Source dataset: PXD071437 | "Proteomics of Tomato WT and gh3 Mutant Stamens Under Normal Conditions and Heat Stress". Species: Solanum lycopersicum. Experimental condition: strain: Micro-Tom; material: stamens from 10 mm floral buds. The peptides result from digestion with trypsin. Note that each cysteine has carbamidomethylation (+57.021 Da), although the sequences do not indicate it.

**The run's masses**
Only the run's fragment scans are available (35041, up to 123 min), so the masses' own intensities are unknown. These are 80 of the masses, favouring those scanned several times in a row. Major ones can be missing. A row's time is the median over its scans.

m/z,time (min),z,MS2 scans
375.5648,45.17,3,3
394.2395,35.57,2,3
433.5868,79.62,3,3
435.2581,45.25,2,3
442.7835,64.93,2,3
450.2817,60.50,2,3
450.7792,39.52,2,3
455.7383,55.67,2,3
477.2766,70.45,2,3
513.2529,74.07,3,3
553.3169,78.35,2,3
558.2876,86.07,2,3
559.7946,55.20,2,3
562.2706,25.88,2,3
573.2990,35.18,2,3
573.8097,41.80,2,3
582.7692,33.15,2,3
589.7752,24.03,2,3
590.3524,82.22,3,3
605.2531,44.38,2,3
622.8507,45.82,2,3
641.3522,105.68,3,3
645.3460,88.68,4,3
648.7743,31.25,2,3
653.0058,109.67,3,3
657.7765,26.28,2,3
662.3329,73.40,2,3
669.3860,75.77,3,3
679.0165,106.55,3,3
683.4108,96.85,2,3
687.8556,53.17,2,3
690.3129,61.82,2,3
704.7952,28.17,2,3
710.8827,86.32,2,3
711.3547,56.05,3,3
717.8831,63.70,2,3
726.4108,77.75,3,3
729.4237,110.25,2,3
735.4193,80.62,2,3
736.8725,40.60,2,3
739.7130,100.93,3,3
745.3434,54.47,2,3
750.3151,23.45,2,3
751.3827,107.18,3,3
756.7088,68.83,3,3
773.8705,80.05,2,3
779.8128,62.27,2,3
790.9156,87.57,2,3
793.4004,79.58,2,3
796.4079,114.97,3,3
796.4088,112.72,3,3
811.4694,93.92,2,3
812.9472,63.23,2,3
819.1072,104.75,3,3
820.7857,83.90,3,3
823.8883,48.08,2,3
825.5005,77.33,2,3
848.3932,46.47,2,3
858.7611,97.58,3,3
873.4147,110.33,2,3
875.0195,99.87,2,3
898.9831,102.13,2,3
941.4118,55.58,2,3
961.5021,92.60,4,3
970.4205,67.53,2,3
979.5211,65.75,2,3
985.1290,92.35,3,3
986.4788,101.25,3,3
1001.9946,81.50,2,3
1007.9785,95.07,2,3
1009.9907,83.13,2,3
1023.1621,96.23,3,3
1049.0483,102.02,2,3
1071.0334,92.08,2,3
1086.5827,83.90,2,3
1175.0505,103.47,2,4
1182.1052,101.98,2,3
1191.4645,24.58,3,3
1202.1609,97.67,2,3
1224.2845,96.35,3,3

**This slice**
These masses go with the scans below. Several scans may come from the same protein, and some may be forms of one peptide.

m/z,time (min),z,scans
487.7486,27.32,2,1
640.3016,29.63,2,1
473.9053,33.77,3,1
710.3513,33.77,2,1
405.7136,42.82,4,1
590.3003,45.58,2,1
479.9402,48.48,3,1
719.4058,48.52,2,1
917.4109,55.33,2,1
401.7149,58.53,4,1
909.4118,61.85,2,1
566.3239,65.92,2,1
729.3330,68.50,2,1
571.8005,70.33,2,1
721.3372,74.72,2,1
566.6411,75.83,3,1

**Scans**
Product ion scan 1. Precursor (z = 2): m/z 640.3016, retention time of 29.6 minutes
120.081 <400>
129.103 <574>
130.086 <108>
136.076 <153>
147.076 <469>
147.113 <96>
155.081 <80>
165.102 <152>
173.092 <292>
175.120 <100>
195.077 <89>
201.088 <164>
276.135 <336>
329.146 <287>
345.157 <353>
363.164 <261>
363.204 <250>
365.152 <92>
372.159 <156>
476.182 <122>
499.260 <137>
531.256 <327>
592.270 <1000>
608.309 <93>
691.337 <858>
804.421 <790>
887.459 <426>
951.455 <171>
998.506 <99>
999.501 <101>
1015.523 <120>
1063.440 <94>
Sequences that fit:
1. AEQM[+15.9949]LVNDTSR - 0.99
Protein: Aspartate aminotransferase (LOC101244012, A0A3Q7I4P2)
Peak annotations:
- 173.092: a2
- 175.120: y1
- 201.088: b2
- 329.146: b3
- 363.204: y3
- 476.182: b4
- 531.256: y9-H2O++
- 592.270: y5
- 691.337: y6
- 804.421: y7
- 887.459: y8-CH4SO
- 951.455: y8
- 1015.523: y9-CH4SO

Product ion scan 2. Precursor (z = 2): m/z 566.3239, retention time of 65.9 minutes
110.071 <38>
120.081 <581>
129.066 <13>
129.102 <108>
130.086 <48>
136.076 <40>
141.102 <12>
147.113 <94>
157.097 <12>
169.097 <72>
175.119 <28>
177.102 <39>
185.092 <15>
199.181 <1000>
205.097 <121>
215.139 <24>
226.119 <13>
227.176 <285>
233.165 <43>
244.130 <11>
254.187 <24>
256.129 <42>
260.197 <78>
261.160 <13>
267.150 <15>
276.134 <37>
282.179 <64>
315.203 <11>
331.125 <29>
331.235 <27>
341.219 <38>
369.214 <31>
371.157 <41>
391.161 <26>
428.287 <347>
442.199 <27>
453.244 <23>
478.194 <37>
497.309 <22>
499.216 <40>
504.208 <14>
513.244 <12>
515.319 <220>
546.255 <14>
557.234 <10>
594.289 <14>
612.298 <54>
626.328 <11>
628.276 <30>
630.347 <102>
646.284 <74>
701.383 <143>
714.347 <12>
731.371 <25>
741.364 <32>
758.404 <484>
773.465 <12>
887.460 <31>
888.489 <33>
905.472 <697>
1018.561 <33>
Sequences that fit:
1. LIFGADSPAIK - 0.99
Protein: Aspartate aminotransferase (LOC101244012, A0A3Q7I4P2)
Peak annotations:
- 120.081: immonium F
- 129.066: GA internal
- 129.102: y1-H2O
- 130.086: y1-NH3
- 141.102: PA-CO internal
- 147.113: y1
- 157.097: SP-CO internal
- 169.097: PA internal
- 177.102: FG-CO internal
- 185.092: SP internal
- 199.181: a2
- 205.097: FG internal
- 227.176: b2
- 233.165: IF-CO internal
- 256.129: SPA internal
- 260.197: y2
- 261.160: IF internal
- 276.134: FGA internal
- 282.179: PAI internal
- 331.125: GADS internal
- 331.235: y3
- 369.214: SPAI internal
- 371.157: ADSP internal
- 391.161: FGAD internal
- 428.287: y4
- 453.244: y9++
- 497.309: y5-H2O
- 515.319: y5
- 630.347: y6
- 701.383: y7
- 758.404: y8
- 887.460: y9-H2O
- 905.472: y9
- 1018.561: y10

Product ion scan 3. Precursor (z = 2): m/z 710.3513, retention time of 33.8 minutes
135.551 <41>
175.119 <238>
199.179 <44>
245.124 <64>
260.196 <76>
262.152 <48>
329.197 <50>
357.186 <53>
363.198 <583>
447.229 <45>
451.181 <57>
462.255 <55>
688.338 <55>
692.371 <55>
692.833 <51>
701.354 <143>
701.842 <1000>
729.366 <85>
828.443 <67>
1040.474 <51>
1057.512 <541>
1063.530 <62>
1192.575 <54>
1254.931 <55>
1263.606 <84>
Sequences that fit:
1. RAEQMLVNDTSR - 0.99
Protein: Aspartate aminotransferase (LOC101244012, A0A3Q7I4P2)
Peak annotations:
- 175.119: y1
- 245.124: y2-NH3
- 262.152: y2
- 329.197: a3
- 357.186: b3
- 363.198: y3
- 701.354: precursor-H2O++
- 701.842: precursor-NH3++
- 729.366: b6
- 828.443: b7
- 1040.474: b9-NH3
- 1057.512: b9
- 1063.530: y9
- 1192.575: y10
- 1263.606: y11

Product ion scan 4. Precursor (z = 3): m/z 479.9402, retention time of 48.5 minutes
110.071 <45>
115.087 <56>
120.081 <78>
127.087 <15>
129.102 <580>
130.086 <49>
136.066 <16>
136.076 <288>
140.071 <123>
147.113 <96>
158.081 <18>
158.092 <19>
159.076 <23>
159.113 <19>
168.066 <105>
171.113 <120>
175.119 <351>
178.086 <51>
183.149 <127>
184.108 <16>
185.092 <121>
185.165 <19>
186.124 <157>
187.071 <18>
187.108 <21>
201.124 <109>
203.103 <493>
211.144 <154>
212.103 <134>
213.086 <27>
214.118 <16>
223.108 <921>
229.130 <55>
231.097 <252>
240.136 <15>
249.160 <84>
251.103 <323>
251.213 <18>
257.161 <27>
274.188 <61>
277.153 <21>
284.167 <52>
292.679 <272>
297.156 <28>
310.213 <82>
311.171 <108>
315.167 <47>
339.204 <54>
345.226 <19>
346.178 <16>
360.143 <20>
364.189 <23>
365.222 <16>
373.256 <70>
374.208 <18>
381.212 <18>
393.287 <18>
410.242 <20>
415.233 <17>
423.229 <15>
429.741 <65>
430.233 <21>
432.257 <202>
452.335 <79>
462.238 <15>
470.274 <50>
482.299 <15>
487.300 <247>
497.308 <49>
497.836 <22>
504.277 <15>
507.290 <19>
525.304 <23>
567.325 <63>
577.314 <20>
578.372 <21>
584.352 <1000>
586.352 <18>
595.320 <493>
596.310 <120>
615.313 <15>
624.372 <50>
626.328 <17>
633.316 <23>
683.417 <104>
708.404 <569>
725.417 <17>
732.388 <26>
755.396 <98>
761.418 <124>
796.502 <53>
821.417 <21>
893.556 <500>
Sequences that fit:
1. TEEGKPLVPNVVR - 0.99
Protein: Aspartate aminotransferase (LOC101244012, A0A3Q7I4P2)
Peak annotations:
- 158.092: y1-NH3
- 175.119: y1
- 203.103: a2
- 213.086: b2-H2O
- 231.097: b2
- 257.161: y2-NH3
- 274.188: y2
- 284.167: y5-NH3++
- 292.679: y5++
- 297.156: EGK-H2O internal
- 310.213: PLV internal
- 311.171: VPN internal
- 315.167: EGK internal
- 360.143: b3
- 373.256: y3
- 410.242: VPNV internal
- 470.274: y4-NH3
- 487.300: y4
- 567.325: y5-NH3
- 584.352: y5
- 683.417: y6
- 755.396: b7
- 796.502: y7
- 893.556: y8

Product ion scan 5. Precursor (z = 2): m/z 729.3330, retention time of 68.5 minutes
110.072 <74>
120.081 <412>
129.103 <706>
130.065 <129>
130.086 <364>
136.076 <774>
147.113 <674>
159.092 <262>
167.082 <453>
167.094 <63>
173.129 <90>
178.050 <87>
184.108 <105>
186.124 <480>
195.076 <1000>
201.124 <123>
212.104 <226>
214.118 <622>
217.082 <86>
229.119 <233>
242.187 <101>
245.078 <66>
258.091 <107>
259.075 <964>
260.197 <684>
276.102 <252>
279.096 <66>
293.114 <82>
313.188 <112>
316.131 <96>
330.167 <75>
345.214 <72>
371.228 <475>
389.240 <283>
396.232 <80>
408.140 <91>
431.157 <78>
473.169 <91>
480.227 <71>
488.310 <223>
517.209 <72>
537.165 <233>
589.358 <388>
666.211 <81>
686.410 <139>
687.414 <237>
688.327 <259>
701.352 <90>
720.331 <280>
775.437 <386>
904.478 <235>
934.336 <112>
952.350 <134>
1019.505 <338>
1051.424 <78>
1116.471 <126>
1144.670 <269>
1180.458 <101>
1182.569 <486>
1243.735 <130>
Sequences that fit:
1. QM[+15.9949]YDEWTVELK - 0.99
Protein: Aspartate aminotransferase (LOC101244012, A0A3Q7I4P2)
Peak annotations:
- 129.103: y1-H2O
- 130.086: y1-NH3
- 136.076: immonium Y
- 147.113: y1
- 159.092: immonium W
- 173.129: TV-CO internal
- 201.124: TV internal
- 212.104: b2-CH4SO
- 217.082: DE-CO internal
- 229.119: VE internal
- 242.187: y2-H2O
- 245.078: DE internal
- 258.091: b2-H2O
- 259.075: b2-NH3
- 260.197: y2
- 276.102: b2
- 279.096: YD internal
- 316.131: EW internal
- 330.167: TVE internal
- 371.228: y3-H2O
- 389.240: y3
- 408.140: YDE internal
- 431.157: DEW internal
- 488.310: y4
- 537.165: b4-NH3
- 589.358: y5
- 666.211: b5-NH3
- 720.331: precursor-H2O++
- 775.437: y6
- 904.478: y7
- 952.350: b7-H2O
- 1019.505: y8
- 1051.424: b8-H2O
- 1180.458: b9-H2O
- 1182.569: y9

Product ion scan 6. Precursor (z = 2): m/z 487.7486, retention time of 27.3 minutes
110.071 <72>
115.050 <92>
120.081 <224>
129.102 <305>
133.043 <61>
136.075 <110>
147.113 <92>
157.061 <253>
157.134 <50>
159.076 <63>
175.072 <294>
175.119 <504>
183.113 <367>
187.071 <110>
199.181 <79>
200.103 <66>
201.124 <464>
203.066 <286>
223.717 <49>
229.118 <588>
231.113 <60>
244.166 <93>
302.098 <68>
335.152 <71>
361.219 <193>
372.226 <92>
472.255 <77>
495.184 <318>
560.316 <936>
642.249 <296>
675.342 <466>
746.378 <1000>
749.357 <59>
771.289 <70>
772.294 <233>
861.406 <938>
Sequences that fit:
1. LDADAQSVR - 0.99
Protein: Aspartate aminotransferase (LOC101244012, A0A3Q7I4P2)
Peak annotations:
- 159.076: DA-CO internal
- 175.119: y1
- 187.071: DA internal
- 200.103: AQ internal
- 201.124: a2
- 229.118: b2
- 302.098: DAD internal
- 361.219: y3
- 472.255: y4-NH3
- 560.316: y5
- 675.342: y6
- 746.378: y7
- 861.406: y8

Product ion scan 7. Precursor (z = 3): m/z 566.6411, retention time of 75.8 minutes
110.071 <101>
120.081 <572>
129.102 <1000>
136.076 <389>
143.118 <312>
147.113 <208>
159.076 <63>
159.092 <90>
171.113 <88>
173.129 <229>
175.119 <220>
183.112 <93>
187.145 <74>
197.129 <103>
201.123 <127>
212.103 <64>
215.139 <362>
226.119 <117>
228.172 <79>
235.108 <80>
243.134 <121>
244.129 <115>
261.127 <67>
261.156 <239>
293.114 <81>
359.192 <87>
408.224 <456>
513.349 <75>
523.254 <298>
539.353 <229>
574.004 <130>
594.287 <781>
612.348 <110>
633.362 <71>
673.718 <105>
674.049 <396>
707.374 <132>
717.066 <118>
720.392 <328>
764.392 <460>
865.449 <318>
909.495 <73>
Sequences that fit:
1. VKEYLSITGIADFNK - 0.99
Protein: Aspartate aminotransferase (LOC101244012, A0A3Q7I4P2)
Peak annotations:
- 120.081: immonium F
- 129.102: y1-H2O
- 136.076: immonium Y
- 143.118: GI-CO internal
- 147.113: y1
- 159.076: TG internal
- 171.113: GI internal
- 173.129: LS-CO internal
- 183.112: LS-H2O internal
- 187.145: IT-CO internal
- 197.129: IT-H2O internal
- 201.123: LS internal
- 215.139: IT internal
- 228.172: b2
- 244.129: y2-NH3
- 261.156: y2
- 293.114: EY internal
- 359.192: SITG internal
- 408.224: y3
- 523.254: y4
- 594.287: y5
- 633.362: b5
- 707.374: y6
- 720.392: b6
- 764.392: y7
- 865.449: y8

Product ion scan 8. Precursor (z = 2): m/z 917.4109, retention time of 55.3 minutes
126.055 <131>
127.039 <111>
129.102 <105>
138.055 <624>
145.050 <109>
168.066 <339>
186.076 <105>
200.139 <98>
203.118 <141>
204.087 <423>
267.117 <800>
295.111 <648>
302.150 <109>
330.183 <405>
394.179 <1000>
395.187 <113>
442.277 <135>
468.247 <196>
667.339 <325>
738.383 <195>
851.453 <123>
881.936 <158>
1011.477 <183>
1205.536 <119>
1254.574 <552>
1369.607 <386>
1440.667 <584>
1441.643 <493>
Sequences that fit:
1. M[+15.9949]FVADGGECLAAQSYAK - 0.99
Protein: Aspartate aminotransferase (LOC101244012, A0A3Q7I4P2)
Peak annotations:
- 129.102: y1-H2O
- 200.139: y2-H2O
- 267.117: a2
- 295.111: b2
- 330.183: b3-CH4SO
- 394.179: b3
- 468.247: y4
- 667.339: y6
- 738.383: y7
- 851.453: y8
- 1011.477: y9
- 1254.574: y12
- 1369.607: y13
- 1440.667: y14

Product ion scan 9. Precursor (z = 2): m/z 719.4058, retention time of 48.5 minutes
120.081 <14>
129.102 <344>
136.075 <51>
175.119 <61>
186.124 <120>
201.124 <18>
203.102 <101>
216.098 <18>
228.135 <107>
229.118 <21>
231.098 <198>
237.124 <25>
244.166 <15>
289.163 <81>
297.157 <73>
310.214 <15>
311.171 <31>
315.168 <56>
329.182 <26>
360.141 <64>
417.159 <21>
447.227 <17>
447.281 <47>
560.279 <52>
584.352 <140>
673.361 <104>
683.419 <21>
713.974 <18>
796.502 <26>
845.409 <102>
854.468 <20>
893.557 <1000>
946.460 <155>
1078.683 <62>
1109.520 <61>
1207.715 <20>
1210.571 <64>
The same neutral mass as scan 4, in a different charge state and at about the same time. Recurring here: scan 4's b2, b3, y1, y5, y6, y7 and y8.
Sequences that fit:
1. TEEGKPLVPNVVR - 0.99
Protein: Aspartate aminotransferase (LOC101244012, A0A3Q7I4P2)
Peak annotations:
- 175.119: y1
- 186.124: GK internal
- 203.102: a2
- 231.098: b2
- 297.157: EGK-H2O internal
- 310.214: PLV internal
- 311.171: VPN internal
- 315.168: EGK internal
- 360.141: b3
- 417.159: b4
- 447.281: y8++
- 584.352: y5
- 683.419: y6
- 796.502: y7
- 854.468: b8
- 893.557: y8
- 1078.683: y10
- 1207.715: y11
Likely interfering peptide: INTYTGDIGVDNR/2 at m/z 719.35, with b2 228.135, y2 289.163, b3 329.182, y5 560.279, y6 673.361, y8 845.409, y9 946.460, y10 1109.520, y11 1210.571

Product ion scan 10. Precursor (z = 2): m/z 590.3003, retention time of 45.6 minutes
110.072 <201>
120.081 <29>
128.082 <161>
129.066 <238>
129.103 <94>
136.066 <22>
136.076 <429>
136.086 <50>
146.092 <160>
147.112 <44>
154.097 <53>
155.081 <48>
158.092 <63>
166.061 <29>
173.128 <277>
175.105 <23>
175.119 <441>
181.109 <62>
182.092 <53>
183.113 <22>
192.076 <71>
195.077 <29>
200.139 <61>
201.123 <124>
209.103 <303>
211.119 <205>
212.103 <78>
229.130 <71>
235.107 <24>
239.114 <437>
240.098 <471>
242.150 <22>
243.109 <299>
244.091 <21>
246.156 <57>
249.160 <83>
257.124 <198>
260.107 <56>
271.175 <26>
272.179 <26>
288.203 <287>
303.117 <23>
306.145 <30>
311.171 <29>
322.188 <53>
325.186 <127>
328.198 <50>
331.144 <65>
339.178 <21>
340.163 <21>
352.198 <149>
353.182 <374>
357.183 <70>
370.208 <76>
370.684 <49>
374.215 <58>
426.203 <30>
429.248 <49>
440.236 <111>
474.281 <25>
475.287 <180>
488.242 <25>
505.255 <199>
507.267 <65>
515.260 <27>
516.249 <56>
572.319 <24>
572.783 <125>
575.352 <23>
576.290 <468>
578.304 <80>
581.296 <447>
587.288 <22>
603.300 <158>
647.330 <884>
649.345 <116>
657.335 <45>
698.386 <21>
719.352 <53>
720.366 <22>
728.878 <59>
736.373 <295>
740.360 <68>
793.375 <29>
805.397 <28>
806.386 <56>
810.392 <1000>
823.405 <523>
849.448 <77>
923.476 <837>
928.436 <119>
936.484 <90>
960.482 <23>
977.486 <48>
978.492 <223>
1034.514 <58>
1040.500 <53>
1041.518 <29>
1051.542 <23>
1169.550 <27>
Sequences that fit:
1. QQLYAAMQAR - 0.99
Protein: Aspartate aminotransferase (LOC101244012, A0A3Q7I4P2)
Peak annotations:
- 136.076: immonium Y
- 158.092: y1-NH3
- 175.119: y1
- 229.130: a2
- 235.107: YA internal
- 239.114: b2-H2O
- 240.098: b2-NH3
- 242.150: QL internal
- 246.156: y2
- 257.124: b2
- 260.107: MQ internal
- 306.145: YAA internal
- 331.144: AMQ internal
- 352.198: b3-H2O
- 353.182: b3-NH3
- 370.208: b3
- 374.215: y3
- 505.255: y4
- 515.260: b4-H2O
- 516.249: b4-NH3
- 576.290: y5
- 581.296: precursor-H2O++
- 587.288: b5-NH3
- 647.330: y6
- 657.335: b6-H2O
- 806.386: b7
- 810.392: y7
- 923.476: y8
- 1034.514: y9-NH3
- 1051.542: y9

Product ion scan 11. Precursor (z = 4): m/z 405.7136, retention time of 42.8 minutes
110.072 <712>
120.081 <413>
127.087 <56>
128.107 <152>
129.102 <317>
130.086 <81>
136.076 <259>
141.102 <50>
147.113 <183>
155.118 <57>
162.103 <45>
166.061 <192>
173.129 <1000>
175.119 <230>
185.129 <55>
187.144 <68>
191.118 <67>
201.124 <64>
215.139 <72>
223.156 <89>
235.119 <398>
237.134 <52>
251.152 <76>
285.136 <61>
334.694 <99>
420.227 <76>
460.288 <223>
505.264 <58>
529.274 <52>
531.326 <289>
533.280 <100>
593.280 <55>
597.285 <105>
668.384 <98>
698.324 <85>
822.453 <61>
Sequences that fit:
1. TVPHLADAM[+15.9949]HAAITR - 0.90
Protein: Aspartate aminotransferase (LOC101244012, A0A3Q7I4P2)
Peak annotations:
- 110.072: immonium H
- 173.129: a2
- 175.119: y1
- 185.129: LA internal
- 187.144: IT-CO internal
- 201.124: b2
- 215.139: IT internal
- 223.156: HL-CO internal
- 235.119: PH internal
- 251.152: HL internal
- 334.694: y6++
- 460.288: y4
- 531.326: y5
- 668.384: y6
- 822.453: y8-CH4SO

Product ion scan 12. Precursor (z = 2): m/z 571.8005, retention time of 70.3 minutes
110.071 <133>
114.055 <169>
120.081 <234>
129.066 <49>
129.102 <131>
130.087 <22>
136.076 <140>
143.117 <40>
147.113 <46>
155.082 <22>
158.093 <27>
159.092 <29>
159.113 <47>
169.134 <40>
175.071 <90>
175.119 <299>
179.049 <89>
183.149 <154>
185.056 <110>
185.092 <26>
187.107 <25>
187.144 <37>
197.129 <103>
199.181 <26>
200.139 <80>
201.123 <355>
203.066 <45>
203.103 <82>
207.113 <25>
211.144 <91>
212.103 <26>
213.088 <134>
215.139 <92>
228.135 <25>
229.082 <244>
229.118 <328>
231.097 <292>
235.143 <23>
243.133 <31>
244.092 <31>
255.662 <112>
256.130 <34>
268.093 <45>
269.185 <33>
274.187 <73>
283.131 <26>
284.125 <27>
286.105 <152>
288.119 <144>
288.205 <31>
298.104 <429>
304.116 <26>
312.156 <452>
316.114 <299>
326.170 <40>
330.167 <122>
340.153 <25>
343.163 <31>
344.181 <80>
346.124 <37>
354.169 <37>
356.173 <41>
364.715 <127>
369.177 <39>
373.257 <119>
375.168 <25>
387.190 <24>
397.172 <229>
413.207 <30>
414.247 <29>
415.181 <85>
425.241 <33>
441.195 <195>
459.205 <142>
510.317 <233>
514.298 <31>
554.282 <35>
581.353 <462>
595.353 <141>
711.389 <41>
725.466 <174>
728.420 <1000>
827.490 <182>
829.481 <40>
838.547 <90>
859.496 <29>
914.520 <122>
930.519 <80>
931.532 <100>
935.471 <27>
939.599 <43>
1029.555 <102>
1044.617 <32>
Sequences that fit:
1. [+42.0106]-ADSVFAHVVR - 0.99
Protein: Aspartate aminotransferase (LOC101244012, A0A3Q7I4P2)
Peak annotations:
- 110.071: immonium H
- 114.055: b1
- 120.081: immonium F
- 158.093: y1-NH3
- 159.113: SV-CO internal
- 175.071: DS-CO internal
- 175.119: y1
- 185.056: DS-H2O internal
- 187.107: SV internal
- 203.066: DS internal
- 229.082: b2
- 274.187: y2
- 288.119: a3
- 298.104: b3-H2O
- 316.114: b3
- 356.173: FAH internal
- 364.715: y6++
- 373.257: y3
- 387.190: a4
- 397.172: b4-H2O
- 414.247: y7++
- 415.181: b4
- 510.317: y4
- 581.353: y5
- 711.389: y6-NH3
- 728.420: y6
- 827.490: y7
- 914.520: y8
- 1029.555: y9

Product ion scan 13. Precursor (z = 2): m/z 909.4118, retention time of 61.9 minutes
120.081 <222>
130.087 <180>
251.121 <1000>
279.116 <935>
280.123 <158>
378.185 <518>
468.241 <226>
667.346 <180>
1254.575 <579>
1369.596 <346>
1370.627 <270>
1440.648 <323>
Compared with scan 8, the neutral mass is about 16.00 Da lighter. Recurring here: that scan's y4, y6, y12, y13 and y14. Moved by the same mass: that scan's b2 to 279.116, b3 to 378.185.
Sequences that fit:
1. MFVADGGECLAAQSYAK - 0.90
Protein: Aspartate aminotransferase (LOC101244012, A0A3Q7I4P2)
Peak annotations:
- 120.081: immonium F
- 130.087: y1-NH3
- 251.121: a2
- 279.116: b2
- 378.185: b3
- 468.241: y4
- 667.346: y6
- 1254.575: y12
- 1369.596: y13
- 1440.648: y14

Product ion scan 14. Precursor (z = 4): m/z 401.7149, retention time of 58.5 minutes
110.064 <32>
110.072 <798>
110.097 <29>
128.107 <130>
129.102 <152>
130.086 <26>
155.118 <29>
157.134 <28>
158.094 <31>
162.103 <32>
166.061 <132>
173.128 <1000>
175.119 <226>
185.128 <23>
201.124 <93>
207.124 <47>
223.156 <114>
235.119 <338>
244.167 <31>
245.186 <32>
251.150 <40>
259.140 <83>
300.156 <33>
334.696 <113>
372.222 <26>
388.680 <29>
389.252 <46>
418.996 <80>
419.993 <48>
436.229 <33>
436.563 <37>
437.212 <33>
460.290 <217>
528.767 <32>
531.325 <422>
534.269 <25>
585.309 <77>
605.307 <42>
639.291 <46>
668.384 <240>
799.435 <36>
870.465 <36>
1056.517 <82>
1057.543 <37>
Compared with scan 11, the neutral mass is about 15.99 Da lighter. The peaks in common include scan 11's b2, y1, y4, y5, y6 and y6++.
Sequences that fit:
1. TVPHLADAMHAAITR - 0.99
Protein: Aspartate aminotransferase (LOC101244012, A0A3Q7I4P2)
Peak annotations:
- 110.072: immonium H
- 157.134: LA-CO internal
- 158.094: y1-NH3
- 173.128: a2
- 175.119: y1
- 185.128: LA internal
- 201.124: b2
- 207.124: PH-CO internal
- 223.156: HL-CO internal
- 235.119: PH internal
- 251.150: HL internal
- 259.140: y2-NH3
- 300.156: LAD internal
- 334.696: y6++
- 372.222: y3-NH3
- 389.252: y3
- 436.229: y12+++
- 436.563: y12+++ isotope
- 437.212: HLAD internal
- 460.290: y4
- 528.767: y10++
- 531.325: y5
- 534.269: PHLAD internal
- 585.309: y11++
- 605.307: PHLADA internal
- 668.384: y6
- 799.435: y7
- 870.465: y8
- 1056.517: y10

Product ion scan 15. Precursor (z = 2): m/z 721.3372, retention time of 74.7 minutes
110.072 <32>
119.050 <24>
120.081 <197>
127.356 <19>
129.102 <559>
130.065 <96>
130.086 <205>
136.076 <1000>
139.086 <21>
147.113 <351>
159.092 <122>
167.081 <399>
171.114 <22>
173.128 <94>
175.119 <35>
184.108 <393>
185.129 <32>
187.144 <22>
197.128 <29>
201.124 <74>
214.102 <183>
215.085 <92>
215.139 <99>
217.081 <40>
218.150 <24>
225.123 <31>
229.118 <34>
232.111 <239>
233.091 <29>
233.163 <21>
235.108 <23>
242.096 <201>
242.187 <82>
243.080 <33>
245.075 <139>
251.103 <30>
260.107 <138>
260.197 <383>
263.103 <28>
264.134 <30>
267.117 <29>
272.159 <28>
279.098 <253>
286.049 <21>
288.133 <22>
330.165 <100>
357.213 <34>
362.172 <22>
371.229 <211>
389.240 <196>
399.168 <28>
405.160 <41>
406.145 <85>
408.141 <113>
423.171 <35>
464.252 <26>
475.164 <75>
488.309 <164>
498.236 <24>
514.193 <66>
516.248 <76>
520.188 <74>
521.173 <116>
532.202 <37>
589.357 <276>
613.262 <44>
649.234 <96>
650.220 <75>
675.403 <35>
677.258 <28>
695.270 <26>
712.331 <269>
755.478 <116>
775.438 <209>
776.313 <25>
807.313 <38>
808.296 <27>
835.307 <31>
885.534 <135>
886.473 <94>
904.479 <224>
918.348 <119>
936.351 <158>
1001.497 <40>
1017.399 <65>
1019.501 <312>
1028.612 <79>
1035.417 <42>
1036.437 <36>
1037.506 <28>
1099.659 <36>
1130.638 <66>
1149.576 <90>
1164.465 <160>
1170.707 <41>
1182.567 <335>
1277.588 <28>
Against scan 5, this peptide measures about 15.99 Da lighter. Recurring here: scan 5's y2, y3, y4, y5, y6, y7, y8 and y9. Moved by the same mass: scan 5's b2 to 260.107.
Sequences that fit:
1. QMYDEWTVELK - 0.99
Protein: Aspartate aminotransferase (LOC101244012, A0A3Q7I4P2)
Peak annotations:
- 129.102: y1-H2O
- 130.086: y1-NH3
- 136.076: immonium Y
- 147.113: y1
- 159.092: immonium W
- 173.128: TV-CO internal
- 201.124: TV internal
- 217.081: DE-CO internal
- 229.118: VE internal
- 232.111: a2
- 242.096: b2-H2O
- 242.187: y2-H2O
- 243.080: b2-NH3
- 245.075: DE internal
- 251.103: YD-CO internal
- 260.107: b2
- 260.197: y2
- 279.098: YD internal
- 288.133: WT internal
- 330.165: TVE internal
- 371.229: y3-H2O
- 389.240: y3
- 405.160: b3-H2O
- 406.145: b3-NH3
- 408.141: YDE internal
- 423.171: b3
- 488.309: y4
- 516.248: EWTV internal
- 520.188: b4-H2O
- 521.173: b4-NH3
- 532.202: DEWT internal
- 589.357: y5
- 649.234: b5-H2O
- 650.220: b5-NH3
- 712.331: precursor-H2O++
- 775.438: y6
- 835.307: b6-H2O
- 886.473: y7-H2O
- 904.479: y7
- 936.351: b7-H2O
- 1001.497: y8-H2O
- 1019.501: y8
- 1035.417: b8-H2O
- 1164.465: b9-H2O
- 1182.567: y9

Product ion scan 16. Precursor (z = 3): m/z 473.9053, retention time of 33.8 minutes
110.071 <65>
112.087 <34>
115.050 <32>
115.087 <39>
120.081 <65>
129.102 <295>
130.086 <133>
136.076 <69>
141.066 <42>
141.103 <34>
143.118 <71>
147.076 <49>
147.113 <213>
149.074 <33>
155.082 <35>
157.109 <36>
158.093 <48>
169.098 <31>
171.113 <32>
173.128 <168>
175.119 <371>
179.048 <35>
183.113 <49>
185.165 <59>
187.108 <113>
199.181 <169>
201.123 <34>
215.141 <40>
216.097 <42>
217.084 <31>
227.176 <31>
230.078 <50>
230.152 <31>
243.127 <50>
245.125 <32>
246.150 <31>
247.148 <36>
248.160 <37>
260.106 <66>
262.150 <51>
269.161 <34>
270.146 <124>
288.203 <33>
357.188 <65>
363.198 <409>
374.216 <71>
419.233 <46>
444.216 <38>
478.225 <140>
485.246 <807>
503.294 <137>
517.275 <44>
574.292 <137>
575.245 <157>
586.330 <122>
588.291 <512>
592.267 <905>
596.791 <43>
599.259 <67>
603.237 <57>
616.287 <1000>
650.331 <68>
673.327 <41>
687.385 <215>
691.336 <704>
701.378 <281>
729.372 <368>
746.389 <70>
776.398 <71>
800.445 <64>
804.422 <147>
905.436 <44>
Same neutral mass as scan 3, at another charge and at about the same time. Recurring here: that scan's b3, b6, y1, y2 and y3.
Sequences that fit:
1. RAEQMLVNDTSR - 0.99
Protein: Aspartate aminotransferase (LOC101244012, A0A3Q7I4P2)
Peak annotations:
- 112.087: immonium R-NH3
- 157.109: y1-H2O
- 158.093: y1-NH3
- 175.119: y1
- 230.078: ND internal
- 243.127: b4++
- 245.125: y2-NH3
- 260.106: QM internal
- 262.150: y2
- 357.188: b3
- 363.198: y3
- 478.225: y4
- 485.246: b4
- 575.245: y5-NH3
- 588.291: a5
- 592.267: y5
- 596.791: y10++
- 599.259: b5-NH3
- 616.287: b5
- 673.327: y6-H2O
- 691.336: y6
- 701.378: a6
- 729.372: b6
- 804.422: y7

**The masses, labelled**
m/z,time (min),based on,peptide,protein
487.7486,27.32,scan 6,LDADAQSVR,Aspartate aminotransferase (A0A3Q7I4P2)
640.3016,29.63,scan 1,AEQM[+15.9949]LVNDTSR,Aspartate aminotransferase (A0A3Q7I4P2)
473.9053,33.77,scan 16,RAEQMLVNDTSR,Aspartate aminotransferase (A0A3Q7I4P2)
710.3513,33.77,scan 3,RAEQMLVNDTSR,Aspartate aminotransferase (A0A3Q7I4P2)
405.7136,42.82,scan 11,TVPHLADAM[+15.9949]HAAITR,Aspartate aminotransferase (A0A3Q7I4P2)
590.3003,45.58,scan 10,QQLYAAMQAR,Aspartate aminotransferase (A0A3Q7I4P2)
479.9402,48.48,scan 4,TEEGKPLVPNVVR,Aspartate aminotransferase (A0A3Q7I4P2)
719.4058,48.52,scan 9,TEEGKPLVPNVVR,Aspartate aminotransferase (A0A3Q7I4P2)
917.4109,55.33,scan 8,M[+15.9949]FVADGGECLAAQSYAK,Aspartate aminotransferase (A0A3Q7I4P2)
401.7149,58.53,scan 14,TVPHLADAMHAAITR,Aspartate aminotransferase (A0A3Q7I4P2)
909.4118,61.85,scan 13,MFVADGGECLAAQSYAK,Aspartate aminotransferase (A0A3Q7I4P2)
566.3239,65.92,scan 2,LIFGADSPAIK,Aspartate aminotransferase (A0A3Q7I4P2)
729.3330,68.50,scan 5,QM[+15.9949]YDEWTVELK,Aspartate aminotransferase (A0A3Q7I4P2)
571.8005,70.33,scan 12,[+42.0106]-ADSVFAHVVR,Aspartate aminotransferase (A0A3Q7I4P2)
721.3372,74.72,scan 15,QMYDEWTVELK,Aspartate aminotransferase (A0A3Q7I4P2)
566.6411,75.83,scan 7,VKEYLSITGIADFNK,Aspartate aminotransferase (A0A3Q7I4P2)

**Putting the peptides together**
- Scans 1, 2, 3, 4, 5, 6, 7, 8, 9, 10, 11, 12, 13, 14, 15 and 16: 11 peptides of Aspartate aminotransferase (LOC101244012, A0A3Q7I4P2). These scans cover residues 2-11, 42-81, 86-96, 227-252, 308-318, 329-338 and 390-404 of its 406 residues.